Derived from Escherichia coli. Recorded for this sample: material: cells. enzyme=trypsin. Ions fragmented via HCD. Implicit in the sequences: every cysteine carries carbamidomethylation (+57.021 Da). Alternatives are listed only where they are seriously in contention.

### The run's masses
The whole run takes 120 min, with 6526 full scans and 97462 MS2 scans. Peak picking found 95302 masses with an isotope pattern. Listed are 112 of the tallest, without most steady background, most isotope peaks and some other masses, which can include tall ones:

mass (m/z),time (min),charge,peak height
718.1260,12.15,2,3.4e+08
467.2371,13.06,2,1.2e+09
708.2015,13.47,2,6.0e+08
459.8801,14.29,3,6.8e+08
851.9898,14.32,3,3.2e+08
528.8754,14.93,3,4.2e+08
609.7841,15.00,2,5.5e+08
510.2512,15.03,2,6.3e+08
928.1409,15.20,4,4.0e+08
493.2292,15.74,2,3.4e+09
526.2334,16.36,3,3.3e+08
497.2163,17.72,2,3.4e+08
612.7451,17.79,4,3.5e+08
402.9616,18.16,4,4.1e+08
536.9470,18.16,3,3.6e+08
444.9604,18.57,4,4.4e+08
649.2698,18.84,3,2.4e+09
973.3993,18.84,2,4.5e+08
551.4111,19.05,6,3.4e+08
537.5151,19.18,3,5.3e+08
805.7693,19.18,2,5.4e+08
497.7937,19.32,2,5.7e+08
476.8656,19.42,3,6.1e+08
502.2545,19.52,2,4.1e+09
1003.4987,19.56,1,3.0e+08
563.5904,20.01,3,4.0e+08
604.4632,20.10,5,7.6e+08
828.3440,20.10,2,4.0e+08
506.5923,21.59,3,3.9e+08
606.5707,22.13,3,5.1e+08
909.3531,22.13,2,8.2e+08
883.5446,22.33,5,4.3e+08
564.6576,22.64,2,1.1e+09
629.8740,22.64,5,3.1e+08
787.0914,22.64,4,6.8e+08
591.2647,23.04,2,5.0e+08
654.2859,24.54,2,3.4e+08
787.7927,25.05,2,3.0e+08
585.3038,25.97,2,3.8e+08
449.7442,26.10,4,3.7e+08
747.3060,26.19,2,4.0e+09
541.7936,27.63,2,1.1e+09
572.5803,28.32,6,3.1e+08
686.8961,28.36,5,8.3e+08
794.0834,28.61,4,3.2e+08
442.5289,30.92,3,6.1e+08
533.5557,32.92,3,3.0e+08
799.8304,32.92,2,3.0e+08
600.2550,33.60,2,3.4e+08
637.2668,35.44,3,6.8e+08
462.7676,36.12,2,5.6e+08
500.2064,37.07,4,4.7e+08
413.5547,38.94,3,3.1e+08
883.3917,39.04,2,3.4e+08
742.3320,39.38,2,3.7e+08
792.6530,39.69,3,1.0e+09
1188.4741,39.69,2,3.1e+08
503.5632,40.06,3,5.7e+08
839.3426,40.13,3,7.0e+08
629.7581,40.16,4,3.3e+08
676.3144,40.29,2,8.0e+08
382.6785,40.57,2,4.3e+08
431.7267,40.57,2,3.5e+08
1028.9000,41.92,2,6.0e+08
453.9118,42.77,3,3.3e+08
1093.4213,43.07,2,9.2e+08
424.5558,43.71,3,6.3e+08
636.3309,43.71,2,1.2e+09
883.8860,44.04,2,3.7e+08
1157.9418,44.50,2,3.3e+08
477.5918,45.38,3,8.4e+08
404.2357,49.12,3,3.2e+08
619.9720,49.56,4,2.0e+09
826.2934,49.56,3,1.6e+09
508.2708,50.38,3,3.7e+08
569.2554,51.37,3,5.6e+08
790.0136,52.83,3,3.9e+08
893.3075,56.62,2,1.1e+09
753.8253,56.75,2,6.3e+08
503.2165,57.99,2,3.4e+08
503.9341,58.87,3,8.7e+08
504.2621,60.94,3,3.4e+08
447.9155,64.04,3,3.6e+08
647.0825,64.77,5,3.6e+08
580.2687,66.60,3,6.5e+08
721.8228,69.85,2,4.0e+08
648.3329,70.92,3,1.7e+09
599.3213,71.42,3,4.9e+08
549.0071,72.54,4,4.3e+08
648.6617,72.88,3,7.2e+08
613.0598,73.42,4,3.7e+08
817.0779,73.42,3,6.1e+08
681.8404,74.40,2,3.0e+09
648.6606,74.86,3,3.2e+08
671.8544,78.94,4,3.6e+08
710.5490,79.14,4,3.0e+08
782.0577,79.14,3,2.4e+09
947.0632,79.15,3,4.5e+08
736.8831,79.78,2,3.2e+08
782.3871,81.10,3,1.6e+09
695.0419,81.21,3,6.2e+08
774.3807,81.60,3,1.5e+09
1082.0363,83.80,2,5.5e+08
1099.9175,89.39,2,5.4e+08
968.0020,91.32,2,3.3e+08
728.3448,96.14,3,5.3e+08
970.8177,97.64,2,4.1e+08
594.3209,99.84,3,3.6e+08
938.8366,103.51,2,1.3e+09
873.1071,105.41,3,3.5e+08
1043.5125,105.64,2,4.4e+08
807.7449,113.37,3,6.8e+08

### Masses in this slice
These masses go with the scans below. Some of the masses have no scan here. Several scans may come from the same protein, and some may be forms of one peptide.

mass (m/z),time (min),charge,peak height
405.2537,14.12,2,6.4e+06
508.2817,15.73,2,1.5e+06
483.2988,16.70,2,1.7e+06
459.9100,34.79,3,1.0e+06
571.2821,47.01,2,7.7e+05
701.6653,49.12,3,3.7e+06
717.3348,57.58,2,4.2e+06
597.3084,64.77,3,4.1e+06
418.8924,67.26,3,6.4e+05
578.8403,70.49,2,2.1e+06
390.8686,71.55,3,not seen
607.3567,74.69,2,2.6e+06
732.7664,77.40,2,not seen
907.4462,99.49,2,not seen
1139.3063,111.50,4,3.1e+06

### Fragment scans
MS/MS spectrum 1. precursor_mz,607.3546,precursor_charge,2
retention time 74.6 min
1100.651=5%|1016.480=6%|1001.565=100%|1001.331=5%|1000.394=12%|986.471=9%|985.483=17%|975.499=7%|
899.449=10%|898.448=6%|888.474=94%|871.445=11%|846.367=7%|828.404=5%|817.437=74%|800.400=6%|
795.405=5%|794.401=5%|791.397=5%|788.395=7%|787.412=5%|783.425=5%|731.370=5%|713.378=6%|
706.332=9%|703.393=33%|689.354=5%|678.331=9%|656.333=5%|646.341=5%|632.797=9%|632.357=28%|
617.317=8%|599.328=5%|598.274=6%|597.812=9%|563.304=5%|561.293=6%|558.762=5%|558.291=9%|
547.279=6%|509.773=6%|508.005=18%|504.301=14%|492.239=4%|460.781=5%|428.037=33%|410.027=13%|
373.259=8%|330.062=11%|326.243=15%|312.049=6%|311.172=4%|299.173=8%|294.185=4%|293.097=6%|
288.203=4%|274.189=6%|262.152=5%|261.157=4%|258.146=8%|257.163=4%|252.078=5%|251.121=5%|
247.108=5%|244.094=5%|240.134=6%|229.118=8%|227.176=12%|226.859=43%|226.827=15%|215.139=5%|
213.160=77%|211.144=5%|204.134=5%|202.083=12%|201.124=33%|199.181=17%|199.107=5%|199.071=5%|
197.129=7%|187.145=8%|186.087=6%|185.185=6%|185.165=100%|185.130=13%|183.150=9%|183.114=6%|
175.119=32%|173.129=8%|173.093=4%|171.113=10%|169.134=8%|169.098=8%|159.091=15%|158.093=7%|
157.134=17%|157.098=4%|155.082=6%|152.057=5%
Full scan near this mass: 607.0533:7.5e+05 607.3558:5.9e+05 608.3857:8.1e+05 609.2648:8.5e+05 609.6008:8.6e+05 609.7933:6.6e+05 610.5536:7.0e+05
What each peak is:
y1 +R 175.119
y2 +V 274.189
y3 +V 373.259
y4 +M 504.301
y5 +Q 632.357
y6 +A 703.393
y7 +N 817.437
y8 +A 888.474
y9 +L 1001.565
b2 +LV 213.160
b3 +L 326.243
y1-NH3 158.093
y2-NH3 257.163
y7-NH3 800.400
y8-NH3 871.445
a2 185.165
internal-LA-CO 157.134
internal-LA 185.130
internal-AN 186.087
internal-LAN 299.173
Best hit: LVLANAQMVVR (very likely)

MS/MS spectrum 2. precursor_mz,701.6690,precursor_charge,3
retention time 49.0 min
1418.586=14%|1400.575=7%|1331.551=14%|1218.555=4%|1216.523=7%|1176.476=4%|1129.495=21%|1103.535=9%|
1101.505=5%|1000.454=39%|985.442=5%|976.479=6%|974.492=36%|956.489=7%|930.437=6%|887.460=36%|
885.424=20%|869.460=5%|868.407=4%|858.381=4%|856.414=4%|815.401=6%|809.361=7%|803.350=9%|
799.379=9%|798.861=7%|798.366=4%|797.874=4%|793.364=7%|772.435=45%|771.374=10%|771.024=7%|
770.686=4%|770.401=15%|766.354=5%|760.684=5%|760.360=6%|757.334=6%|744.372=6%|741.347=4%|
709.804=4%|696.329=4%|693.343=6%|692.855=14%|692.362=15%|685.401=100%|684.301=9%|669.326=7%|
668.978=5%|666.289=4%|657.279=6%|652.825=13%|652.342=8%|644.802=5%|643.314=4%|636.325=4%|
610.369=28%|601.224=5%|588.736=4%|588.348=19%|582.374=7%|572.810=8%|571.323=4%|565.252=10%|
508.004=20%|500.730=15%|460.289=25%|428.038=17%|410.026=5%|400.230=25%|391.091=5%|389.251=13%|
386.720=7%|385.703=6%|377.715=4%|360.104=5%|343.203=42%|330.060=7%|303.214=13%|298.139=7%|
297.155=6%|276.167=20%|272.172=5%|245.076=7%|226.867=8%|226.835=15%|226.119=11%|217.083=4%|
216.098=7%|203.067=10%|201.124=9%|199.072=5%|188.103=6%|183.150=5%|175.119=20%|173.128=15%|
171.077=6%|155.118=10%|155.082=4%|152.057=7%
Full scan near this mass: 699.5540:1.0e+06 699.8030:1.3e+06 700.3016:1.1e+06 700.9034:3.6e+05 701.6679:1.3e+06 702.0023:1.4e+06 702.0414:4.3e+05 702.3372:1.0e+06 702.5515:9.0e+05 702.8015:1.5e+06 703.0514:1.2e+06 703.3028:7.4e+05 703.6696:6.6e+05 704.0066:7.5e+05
What each peak is:
y1 +R 175.119
y2 +T 276.167
y3 +I 389.251
y4 +A 460.289
y5 +Q 588.348
y6 +P 685.401
y6 2+ 343.203
y7 +S 772.435
y7 2+ 386.720
y8 +D 887.460
y9 +S 974.492
y10 +E 1103.535
y11 +D 1218.555
y16 2+ 930.437
b4 400.230
b6 +PL 610.369
b7 +C 770.401
b7 2+ 385.703
b8 +D 885.424
b9 +D 1000.454
b9 2+ 500.730
b10 +E 1129.495
b10 2+ 565.252
b11 +S 1216.523
b12 +D 1331.551
b13 +S 1418.586
b13 2+ 709.804
y5-NH3 571.323
y7-H2O 2+ 377.715
y9-H2O 956.489
b3-H2O 226.119
b8-NH3 868.407
b12-H2O 2+ 657.279
b13-H2O 1400.575
a6 582.374
a10 1101.505
internal-ES-H2O 199.072
internal-SD 203.067
internal-ES 217.083
internal-DE 245.076
internal-PQA 297.155
internal-DDE 360.104
internal-CDD 391.091
Best hit: SGVRPLCDDESDSPQAITR (near certain)

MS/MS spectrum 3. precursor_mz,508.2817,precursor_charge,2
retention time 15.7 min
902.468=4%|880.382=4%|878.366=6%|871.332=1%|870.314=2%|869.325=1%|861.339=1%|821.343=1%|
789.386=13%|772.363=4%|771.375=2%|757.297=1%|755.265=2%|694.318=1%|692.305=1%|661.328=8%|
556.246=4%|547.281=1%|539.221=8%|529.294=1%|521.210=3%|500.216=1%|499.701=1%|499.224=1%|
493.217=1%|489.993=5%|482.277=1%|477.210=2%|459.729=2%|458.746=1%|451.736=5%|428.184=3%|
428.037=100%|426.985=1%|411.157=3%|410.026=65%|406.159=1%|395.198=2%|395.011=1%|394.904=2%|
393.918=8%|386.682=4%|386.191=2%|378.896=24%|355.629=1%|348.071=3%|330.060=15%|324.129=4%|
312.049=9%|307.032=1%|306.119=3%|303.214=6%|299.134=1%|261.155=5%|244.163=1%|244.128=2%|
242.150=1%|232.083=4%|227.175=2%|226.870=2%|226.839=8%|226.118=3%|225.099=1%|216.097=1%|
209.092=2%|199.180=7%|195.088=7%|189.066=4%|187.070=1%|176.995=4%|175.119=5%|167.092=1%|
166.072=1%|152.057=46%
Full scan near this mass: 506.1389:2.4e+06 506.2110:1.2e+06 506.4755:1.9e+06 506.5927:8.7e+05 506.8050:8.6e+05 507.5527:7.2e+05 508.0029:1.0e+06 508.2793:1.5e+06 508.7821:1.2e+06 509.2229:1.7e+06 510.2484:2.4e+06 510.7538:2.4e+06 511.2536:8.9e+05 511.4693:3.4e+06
What each peak is:
y1 +R 175.119
y2 +K 303.214
y4 +ED 547.281
y5 +N 661.328
y6 +Q 789.386
y6 2+ 395.198
y7 +L 902.468
y7 2+ 451.736
b2 +IL 227.175
y6-H2O 771.375
y6-NH3 772.363
y6-H2O 2+ 386.191
y6-NH3 2+ 386.682
a2 199.180
Best hit: ILQNEDKR (very likely)

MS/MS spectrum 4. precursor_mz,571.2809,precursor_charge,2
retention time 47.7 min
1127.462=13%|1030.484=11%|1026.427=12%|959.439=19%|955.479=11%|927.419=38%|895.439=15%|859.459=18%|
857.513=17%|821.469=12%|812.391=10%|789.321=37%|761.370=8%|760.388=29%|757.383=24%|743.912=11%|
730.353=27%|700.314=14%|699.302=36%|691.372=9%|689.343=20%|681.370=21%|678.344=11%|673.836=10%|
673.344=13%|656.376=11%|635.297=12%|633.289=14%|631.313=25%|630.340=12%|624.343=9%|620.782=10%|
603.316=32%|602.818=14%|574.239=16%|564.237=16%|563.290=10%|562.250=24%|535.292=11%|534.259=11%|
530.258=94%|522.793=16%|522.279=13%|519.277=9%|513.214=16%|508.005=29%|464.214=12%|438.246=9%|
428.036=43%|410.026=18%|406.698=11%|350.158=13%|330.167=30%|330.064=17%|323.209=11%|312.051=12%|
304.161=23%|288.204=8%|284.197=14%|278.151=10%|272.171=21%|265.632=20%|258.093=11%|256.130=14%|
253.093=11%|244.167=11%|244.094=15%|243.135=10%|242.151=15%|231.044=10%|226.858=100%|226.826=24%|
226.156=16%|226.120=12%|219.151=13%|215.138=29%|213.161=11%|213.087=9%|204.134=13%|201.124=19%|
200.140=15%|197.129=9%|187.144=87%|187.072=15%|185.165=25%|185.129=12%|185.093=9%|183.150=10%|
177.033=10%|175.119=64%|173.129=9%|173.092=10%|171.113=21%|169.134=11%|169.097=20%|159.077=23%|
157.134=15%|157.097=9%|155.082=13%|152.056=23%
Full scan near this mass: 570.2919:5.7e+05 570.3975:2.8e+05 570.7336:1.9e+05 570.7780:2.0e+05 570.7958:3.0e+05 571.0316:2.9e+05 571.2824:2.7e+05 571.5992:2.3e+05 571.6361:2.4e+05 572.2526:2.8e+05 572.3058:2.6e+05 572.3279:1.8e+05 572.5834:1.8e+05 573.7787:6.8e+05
What each peak is:
y2 +GK 204.134
y5 +DEN 562.250
y6 +H 699.302
y6 2+ 350.158
y7 +I 812.391
y7 2+ 406.698
y8 +D 927.419
y8 2+ 464.214
b2 +TL 215.138
b3 +D 330.167
b2-H2O 197.129
a2 187.144
Best hit: TLDIHDENGK (toss-up)

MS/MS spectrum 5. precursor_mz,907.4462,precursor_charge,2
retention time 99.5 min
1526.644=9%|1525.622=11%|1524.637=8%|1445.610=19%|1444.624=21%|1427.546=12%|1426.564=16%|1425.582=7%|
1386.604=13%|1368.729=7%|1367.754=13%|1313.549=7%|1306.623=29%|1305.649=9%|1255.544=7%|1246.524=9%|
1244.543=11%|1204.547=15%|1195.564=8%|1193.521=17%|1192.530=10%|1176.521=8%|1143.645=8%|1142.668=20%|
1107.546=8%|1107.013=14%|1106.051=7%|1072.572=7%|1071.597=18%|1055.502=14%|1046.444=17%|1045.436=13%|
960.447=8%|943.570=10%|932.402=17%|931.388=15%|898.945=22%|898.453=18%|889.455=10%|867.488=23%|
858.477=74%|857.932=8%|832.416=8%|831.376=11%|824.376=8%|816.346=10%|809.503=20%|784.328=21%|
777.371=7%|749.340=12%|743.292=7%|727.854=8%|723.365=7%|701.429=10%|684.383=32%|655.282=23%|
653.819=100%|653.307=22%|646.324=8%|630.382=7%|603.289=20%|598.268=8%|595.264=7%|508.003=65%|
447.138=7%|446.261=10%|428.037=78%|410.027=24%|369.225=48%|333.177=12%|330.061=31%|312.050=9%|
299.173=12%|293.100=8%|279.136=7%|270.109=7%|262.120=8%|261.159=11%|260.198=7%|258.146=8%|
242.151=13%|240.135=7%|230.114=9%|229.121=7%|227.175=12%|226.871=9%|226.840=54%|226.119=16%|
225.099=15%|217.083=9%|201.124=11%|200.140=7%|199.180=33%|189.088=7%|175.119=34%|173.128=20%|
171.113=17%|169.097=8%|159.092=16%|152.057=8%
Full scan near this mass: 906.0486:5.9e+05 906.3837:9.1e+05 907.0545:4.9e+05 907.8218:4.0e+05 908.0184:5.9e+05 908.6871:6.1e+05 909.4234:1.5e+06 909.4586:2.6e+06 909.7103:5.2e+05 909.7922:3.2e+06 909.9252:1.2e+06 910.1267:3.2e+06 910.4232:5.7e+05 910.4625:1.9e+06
What each peak is:
y3 +ADK 333.177
y4 +I 446.261
y6 +AL 630.382
y7 +A 701.429
y10 +QEL 1071.597
y13 +PQA 1367.754
y13 2+ 684.383
b2 +SE 217.083
b4 +DD 447.138
b7 +PQA 743.292
b12 1255.544
a2 189.088
Best hit: SEDDPQAQELAALIADK (very likely)

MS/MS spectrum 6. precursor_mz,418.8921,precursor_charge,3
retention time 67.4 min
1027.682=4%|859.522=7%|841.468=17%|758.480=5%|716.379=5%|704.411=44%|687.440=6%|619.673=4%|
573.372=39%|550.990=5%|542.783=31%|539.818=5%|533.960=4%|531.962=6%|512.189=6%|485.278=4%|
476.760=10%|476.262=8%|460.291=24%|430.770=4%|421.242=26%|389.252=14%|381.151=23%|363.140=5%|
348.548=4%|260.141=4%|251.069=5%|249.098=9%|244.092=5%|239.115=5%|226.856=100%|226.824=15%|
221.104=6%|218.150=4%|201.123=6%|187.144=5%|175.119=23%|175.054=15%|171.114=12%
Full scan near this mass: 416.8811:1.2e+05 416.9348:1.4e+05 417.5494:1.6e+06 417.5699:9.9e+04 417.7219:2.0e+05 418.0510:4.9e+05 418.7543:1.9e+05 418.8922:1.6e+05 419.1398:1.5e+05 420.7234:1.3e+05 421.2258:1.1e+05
What each peak is:
y1 +R 175.119
y3 +TL 389.252
y4 +A 460.291
y5 +L 573.372
y6 +M 704.411
y7 +H 841.468
y7 2+ 421.242
y9 2+ +DQ 542.783
b2 +GI 171.114
y8-H2O 2+ 476.262
y8-NH3 2+ 476.760
internal-DQ 244.092
internal-DQH 381.151
Best hit: GIDQHMLATLR (near certain)

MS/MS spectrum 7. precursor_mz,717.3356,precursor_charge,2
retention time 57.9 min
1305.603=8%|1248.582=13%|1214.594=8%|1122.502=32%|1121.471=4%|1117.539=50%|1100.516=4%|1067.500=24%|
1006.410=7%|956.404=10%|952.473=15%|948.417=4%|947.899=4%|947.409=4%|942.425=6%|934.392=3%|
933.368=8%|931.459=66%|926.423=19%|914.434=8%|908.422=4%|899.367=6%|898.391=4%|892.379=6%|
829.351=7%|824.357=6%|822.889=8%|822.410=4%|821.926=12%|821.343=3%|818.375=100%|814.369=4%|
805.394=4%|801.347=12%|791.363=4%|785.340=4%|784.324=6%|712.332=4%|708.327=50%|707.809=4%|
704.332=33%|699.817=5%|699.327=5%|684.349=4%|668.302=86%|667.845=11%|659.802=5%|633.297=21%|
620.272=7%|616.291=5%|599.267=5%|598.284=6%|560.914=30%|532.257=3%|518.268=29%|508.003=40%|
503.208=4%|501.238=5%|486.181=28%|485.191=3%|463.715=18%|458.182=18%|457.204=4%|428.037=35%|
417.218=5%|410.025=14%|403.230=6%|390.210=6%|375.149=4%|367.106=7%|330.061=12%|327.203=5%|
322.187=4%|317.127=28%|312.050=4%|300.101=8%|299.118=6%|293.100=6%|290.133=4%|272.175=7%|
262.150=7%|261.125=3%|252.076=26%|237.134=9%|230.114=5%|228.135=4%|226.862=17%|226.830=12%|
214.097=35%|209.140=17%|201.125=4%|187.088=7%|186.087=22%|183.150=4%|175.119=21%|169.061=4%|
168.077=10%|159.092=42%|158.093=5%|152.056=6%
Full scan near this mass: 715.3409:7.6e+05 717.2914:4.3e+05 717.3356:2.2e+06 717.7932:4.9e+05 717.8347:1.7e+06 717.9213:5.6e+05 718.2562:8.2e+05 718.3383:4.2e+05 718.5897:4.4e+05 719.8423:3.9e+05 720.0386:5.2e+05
What each peak is:
y1 +R 175.119
y2 +S 262.150
y3 +Q 390.210
y4 +Q 518.268
y5 +D 633.297
y6 +A 704.332
y7 +N 818.375
y8 +L 931.459
y9 +W 1117.539
y10 +M 1248.582
y11 +G 1305.603
b2 +QG 186.087
b3 +M 317.127
b4 +W 503.208
b5 +L 616.291
y4-NH3 501.238
y7-NH3 801.347
y8-NH3 914.434
y9-NH3 1100.516
b2-H2O 168.077
b2-NH3 169.061
b3-H2O 299.118
b3-NH3 300.101
b4-NH3 486.181
b5-H2O 598.284
b5-NH3 599.267
b8-H2O 898.391
b8-NH3 899.367
a2 158.093
precursor-H2O 2+ 708.327
internal-LN 228.135
internal-GMW 375.149
W immonium 159.092
Best hit: QGMWLNADQQSR (near certain)

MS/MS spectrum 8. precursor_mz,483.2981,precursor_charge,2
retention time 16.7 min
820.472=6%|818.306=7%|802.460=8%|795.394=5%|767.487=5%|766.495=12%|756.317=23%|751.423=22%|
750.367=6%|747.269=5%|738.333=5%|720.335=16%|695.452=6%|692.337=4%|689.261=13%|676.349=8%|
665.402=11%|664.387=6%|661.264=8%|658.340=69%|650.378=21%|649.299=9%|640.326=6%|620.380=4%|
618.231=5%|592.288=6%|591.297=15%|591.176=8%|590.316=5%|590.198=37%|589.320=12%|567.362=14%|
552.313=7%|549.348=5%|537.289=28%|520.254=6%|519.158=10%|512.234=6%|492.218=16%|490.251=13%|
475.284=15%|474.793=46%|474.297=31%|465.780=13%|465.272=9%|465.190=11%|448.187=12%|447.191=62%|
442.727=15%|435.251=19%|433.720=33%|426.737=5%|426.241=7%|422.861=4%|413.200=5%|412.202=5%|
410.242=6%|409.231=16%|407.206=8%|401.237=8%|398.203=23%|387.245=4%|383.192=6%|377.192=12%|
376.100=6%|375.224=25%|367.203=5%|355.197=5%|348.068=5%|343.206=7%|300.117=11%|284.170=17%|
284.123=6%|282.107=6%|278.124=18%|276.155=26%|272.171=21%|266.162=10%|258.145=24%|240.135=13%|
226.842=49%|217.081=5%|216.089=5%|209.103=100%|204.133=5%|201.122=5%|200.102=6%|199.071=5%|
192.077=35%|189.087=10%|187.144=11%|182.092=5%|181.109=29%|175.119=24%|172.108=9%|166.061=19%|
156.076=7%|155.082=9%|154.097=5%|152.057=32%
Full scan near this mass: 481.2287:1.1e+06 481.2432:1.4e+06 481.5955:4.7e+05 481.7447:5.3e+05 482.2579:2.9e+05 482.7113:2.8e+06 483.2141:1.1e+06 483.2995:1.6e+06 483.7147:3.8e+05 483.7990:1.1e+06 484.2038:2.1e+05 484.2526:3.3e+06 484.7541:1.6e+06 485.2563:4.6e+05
What each peak is:
y2 +HK 284.170
y5 +GLI 567.362
y6 +K 695.452
y7 +A 766.495
b2 +QA 200.102
b8 2+ 410.242
y2-H2O 266.162
b2-H2O 182.092
b6-NH3 552.313
b8-NH3 802.460
b8-H2O 2+ 401.237
a2 172.108
Best hit: QAAKGLIHK (very likely)

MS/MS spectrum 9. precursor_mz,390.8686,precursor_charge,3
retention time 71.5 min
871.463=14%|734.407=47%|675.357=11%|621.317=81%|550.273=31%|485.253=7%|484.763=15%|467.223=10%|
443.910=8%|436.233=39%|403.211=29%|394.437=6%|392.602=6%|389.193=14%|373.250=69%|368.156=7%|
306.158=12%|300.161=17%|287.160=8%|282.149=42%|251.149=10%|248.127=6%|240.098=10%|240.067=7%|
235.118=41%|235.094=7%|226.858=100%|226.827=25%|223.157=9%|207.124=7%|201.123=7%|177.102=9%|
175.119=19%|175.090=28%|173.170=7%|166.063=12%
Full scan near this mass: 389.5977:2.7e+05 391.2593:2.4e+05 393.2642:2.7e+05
What each peak is:
y1 +R 175.119
y2 +M 306.158
y3 +P 403.211
y6 +IAF 734.407
y7 +H 871.463
y7 2+ 436.233
y8 2+ +P 484.763
b5 550.273
b6 +A 621.317
a2 175.090
internal-PH-CO 207.124
internal-HI-CO 223.157
internal-PH 235.118
internal-HI 251.149
Best hit: MAPHIAFPMR (near certain)

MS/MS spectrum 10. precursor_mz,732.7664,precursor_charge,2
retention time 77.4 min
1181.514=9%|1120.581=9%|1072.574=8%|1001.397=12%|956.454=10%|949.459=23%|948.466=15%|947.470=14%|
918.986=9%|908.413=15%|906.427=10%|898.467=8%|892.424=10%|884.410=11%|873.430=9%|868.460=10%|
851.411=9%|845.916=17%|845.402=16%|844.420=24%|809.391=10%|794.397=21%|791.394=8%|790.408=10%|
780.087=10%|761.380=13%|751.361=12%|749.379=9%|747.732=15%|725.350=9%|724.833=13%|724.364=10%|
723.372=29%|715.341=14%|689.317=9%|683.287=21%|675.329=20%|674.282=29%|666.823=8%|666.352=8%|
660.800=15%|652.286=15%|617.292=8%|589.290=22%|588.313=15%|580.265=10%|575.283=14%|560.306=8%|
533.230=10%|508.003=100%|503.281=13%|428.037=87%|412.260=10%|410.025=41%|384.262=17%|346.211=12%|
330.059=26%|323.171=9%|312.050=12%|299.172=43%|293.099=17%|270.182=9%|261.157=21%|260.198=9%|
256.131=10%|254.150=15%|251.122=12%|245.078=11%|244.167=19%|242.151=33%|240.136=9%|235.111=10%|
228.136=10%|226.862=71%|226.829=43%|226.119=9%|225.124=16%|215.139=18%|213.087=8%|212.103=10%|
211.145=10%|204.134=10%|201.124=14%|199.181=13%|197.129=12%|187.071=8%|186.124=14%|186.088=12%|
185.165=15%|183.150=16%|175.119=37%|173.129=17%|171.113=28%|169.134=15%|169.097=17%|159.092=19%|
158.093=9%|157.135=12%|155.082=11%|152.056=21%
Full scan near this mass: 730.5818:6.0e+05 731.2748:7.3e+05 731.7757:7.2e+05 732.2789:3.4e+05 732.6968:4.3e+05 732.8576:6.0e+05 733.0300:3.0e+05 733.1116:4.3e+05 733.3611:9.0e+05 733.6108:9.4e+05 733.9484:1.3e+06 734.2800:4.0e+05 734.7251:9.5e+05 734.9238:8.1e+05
What each peak is: none
Best hit: not identified

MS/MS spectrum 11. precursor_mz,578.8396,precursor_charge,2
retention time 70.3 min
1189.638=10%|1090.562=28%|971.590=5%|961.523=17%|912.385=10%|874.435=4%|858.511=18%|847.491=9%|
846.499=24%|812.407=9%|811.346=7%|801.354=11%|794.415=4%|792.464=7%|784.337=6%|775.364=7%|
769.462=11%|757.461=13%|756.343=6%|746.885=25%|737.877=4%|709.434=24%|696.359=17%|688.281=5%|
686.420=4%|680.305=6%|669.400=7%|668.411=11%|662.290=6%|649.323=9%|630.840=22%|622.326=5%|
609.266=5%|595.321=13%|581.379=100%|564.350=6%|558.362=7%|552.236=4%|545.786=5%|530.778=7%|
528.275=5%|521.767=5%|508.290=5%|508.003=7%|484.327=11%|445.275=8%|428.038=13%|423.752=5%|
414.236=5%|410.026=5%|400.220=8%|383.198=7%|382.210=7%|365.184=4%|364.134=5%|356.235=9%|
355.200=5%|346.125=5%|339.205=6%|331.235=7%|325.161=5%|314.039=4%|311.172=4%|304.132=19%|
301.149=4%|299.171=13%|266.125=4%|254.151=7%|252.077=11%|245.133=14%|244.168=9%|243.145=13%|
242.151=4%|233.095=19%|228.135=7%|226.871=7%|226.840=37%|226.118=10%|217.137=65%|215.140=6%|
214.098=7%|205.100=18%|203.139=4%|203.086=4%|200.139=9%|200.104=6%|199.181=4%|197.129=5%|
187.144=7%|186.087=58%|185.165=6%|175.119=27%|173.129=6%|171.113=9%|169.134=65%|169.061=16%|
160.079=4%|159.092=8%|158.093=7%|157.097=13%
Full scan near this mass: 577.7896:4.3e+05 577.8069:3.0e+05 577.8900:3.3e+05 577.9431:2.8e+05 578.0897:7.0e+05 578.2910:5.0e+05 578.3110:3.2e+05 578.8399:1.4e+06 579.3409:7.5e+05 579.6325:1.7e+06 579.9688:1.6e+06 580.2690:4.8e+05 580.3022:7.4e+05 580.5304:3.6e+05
What each peak is:
y2 +LA 203.139
y3 +K 331.235
y4 +N 445.275
y5 +I 558.362
y6 +Q 686.420
y7 +A 757.461
y8 +T 858.511
y9 +L 971.590
b2 +AN 186.087
b3 +L 299.171
b4 +T 400.220
y6-NH3 669.400
b2-NH3 169.061
b4-H2O 382.210
a2 158.093
Best hit: ANLTAQINKLA (near certain)
Looks chimeric with: IMTMAVEDHQPPLVR/3 at m/z 579.63, with y1 175.119, b2 245.133, y4 484.327, y5 581.379, y6 709.434, y7 846.499, y8 961.523, y9 1090.562, y10 1189.638

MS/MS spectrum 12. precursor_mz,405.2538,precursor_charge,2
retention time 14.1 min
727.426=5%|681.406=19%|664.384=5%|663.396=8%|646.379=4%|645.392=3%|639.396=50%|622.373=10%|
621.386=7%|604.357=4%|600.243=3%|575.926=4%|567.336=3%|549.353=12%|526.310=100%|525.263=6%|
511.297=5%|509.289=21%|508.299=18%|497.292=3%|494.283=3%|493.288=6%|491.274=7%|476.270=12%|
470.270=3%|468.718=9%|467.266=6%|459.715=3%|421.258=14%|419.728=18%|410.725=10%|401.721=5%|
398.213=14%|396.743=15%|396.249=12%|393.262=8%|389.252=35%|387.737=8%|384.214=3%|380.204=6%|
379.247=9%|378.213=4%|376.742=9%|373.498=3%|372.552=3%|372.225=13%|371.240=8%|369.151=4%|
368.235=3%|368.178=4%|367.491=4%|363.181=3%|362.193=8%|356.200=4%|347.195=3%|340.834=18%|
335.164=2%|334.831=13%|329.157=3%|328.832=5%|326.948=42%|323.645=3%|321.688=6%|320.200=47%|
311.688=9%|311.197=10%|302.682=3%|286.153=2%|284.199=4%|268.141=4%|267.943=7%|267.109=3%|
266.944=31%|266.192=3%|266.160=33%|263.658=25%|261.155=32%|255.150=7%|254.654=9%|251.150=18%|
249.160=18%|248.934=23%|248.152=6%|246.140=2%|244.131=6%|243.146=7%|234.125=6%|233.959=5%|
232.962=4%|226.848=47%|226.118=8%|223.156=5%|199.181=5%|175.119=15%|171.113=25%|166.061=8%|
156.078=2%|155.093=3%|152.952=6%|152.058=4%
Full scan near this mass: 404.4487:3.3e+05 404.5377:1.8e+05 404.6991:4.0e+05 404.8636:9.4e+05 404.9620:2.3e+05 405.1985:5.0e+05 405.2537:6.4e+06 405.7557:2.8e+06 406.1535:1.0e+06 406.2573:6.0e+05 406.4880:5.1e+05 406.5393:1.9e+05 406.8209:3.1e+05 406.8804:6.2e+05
What each peak is:
y2 +NK 261.155
y3 +K 389.252
y4 +H 526.310
y4 2+ 263.658
y5 +I 639.396
y5 2+ 320.200
y6 2+ +L 376.742
b2 +GL 171.113
b3 +I 284.199
b4 +H 421.258
b5 +K 549.353
b6 +N 663.396
y2-H2O 243.146
y2-NH3 244.131
y3-H2O 371.240
y3-NH3 372.225
y4-H2O 508.299
y4-NH3 509.289
y4-NH3 2+ 255.150
y5-NH3 622.373
y5-NH3 2+ 311.688
y6-NH3 2+ 368.235
b6-H2O 645.392
b6-NH3 646.379
a4 393.262
precursor-H2O 2+ 396.249
precursor-NH3 2+ 396.743
internal-IH-CO 223.156
internal-IH 251.150
internal-HK 266.160
internal-IHK 379.247
internal-HKN 380.204
internal-IHKN 493.288
Best hit: GLIHKNK (near certain)

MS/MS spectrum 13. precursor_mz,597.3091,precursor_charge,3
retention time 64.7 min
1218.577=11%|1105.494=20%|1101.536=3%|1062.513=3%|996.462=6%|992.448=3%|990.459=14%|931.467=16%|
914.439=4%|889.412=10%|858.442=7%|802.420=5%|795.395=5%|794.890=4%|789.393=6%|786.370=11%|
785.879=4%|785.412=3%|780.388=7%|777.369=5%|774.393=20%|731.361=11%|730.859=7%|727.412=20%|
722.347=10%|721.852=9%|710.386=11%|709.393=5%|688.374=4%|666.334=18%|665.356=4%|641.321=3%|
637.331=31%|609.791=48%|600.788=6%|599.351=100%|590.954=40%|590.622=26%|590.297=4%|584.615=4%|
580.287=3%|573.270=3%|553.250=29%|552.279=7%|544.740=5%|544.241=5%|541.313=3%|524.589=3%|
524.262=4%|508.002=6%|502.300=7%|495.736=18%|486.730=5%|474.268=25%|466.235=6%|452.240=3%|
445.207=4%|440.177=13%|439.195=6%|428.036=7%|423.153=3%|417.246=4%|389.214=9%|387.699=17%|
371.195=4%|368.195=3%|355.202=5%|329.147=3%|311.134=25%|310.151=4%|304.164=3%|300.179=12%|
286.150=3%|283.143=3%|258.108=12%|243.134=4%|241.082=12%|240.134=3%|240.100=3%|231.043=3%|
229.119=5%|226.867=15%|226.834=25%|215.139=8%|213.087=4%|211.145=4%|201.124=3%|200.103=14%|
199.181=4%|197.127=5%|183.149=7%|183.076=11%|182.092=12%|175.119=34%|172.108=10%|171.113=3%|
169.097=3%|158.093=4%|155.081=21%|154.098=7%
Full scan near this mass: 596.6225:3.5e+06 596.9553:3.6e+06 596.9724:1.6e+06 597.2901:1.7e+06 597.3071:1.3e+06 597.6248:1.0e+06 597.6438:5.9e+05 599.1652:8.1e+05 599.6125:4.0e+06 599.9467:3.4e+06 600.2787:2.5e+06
What each peak is:
y1 +R 175.119
y3 +VD 389.214
y4 +I 502.300
y5 +P 599.351
y5 2+ 300.179
y6 +Q 727.412
y7 +M 858.442
y9 +NE 1101.536
b6 541.313
b7 +F 688.374
b8 +N 802.420
b9 +E 931.467
b9 2+ 466.235
b10 +M 1062.513
y1-NH3 158.093
y6-H2O 709.393
y6-NH3 710.386
y6-H2O 2+ 355.202
b9-NH3 914.439
Best hit: AAAQKAFNEMQPIVDR isolated at M+1 (near certain)

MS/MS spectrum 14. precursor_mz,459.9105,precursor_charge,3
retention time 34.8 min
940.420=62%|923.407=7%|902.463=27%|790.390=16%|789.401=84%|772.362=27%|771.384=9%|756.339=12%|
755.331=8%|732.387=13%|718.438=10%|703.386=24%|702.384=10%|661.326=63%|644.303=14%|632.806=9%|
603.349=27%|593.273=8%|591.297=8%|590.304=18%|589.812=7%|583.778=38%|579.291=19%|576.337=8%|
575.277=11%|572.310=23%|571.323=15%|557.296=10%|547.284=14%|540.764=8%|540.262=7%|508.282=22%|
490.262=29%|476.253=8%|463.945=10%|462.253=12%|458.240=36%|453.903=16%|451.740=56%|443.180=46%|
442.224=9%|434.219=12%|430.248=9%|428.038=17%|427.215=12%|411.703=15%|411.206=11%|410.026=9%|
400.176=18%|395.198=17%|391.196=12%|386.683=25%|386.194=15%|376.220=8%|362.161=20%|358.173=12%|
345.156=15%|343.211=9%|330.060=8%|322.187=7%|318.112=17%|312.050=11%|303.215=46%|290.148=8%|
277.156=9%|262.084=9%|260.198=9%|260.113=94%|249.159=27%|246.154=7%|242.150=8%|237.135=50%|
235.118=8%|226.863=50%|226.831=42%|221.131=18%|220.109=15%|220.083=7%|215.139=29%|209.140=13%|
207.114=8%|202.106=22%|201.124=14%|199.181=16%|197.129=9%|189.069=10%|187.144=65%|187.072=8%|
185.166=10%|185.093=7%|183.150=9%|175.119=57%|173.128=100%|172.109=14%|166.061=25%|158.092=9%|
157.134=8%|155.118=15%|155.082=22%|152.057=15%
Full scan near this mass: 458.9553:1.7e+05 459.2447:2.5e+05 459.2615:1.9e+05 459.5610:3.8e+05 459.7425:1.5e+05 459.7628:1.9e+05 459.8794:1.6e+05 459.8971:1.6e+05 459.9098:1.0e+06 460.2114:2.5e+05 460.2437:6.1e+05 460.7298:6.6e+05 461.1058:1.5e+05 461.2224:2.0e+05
Compared with scan 3, this peptide measures about 362.16 Da heavier. The peaks in common include that scan's y1, y2, y4, y5, y6 2+, y7 and y7 2+.
What each peak is:
y1 +R 175.119
y2 +K 303.215
y4 +ED 547.284
y5 +N 661.326
y6 2+ +Q 395.198
y7 +L 902.463
y7 2+ 451.740
y8 2+ +I 508.282
y9 2+ +Y 589.812
b4 476.253
y1-NH3 158.092
y5-NH3 644.303
y6-H2O 771.384
y6-NH3 772.362
y6-H2O 2+ 386.194
y6-NH3 2+ 386.683
b3-H2O 345.156
b4-H2O 458.240
b5-H2O 571.323
b5-NH3 572.310
a2 172.109
precursor-H2O 3+ 453.903
Best hit: QAYILQNEDKR (near certain)

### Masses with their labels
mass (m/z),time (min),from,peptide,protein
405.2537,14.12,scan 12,GLIHKNK,rpsT
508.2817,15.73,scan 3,ILQNEDKR,glpD
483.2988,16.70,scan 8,QAAKGLIHK,rpsT
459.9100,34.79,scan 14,QAYILQNEDKR,glpD
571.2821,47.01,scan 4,TLDIHDENGK (uncertain),"glpD, if the peptide is right"
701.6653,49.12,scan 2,SGVRPLCDDESDSPQAITR,glpD
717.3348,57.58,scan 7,QGMWLNADQQSR,glpD
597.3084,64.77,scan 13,AAAQKAFNEMQPIVDR isolated at M+1,rpsT
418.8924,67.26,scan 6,GIDQHMLATLR,tmk
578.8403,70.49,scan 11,ANLTAQINKLA,rpsT
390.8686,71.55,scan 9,MAPHIAFPMR,glpD
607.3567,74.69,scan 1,LVLANAQMVVR,glpD
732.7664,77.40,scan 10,unlabelled,-
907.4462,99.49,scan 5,SEDDPQAQELAALIADK,mtlD
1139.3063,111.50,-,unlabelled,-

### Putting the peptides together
- Scans 1, 2, 3, 7, 9 and 14: 6 peptides of Aerobic glycerol-3-phosphate dehydrogenase (glpD, P13035). These scans cover residues 77-86, 151-161, 244-254, 314-332 and 473-484 of its 501 residues. Scan 4 may belong here too.
- Scans 8, 11, 12 and 13: 4 peptides of Small ribosomal subunit protein bS20 (rpsT, P0A7U9). These scans cover residues 45-71 and 77-87 of its 87 residues.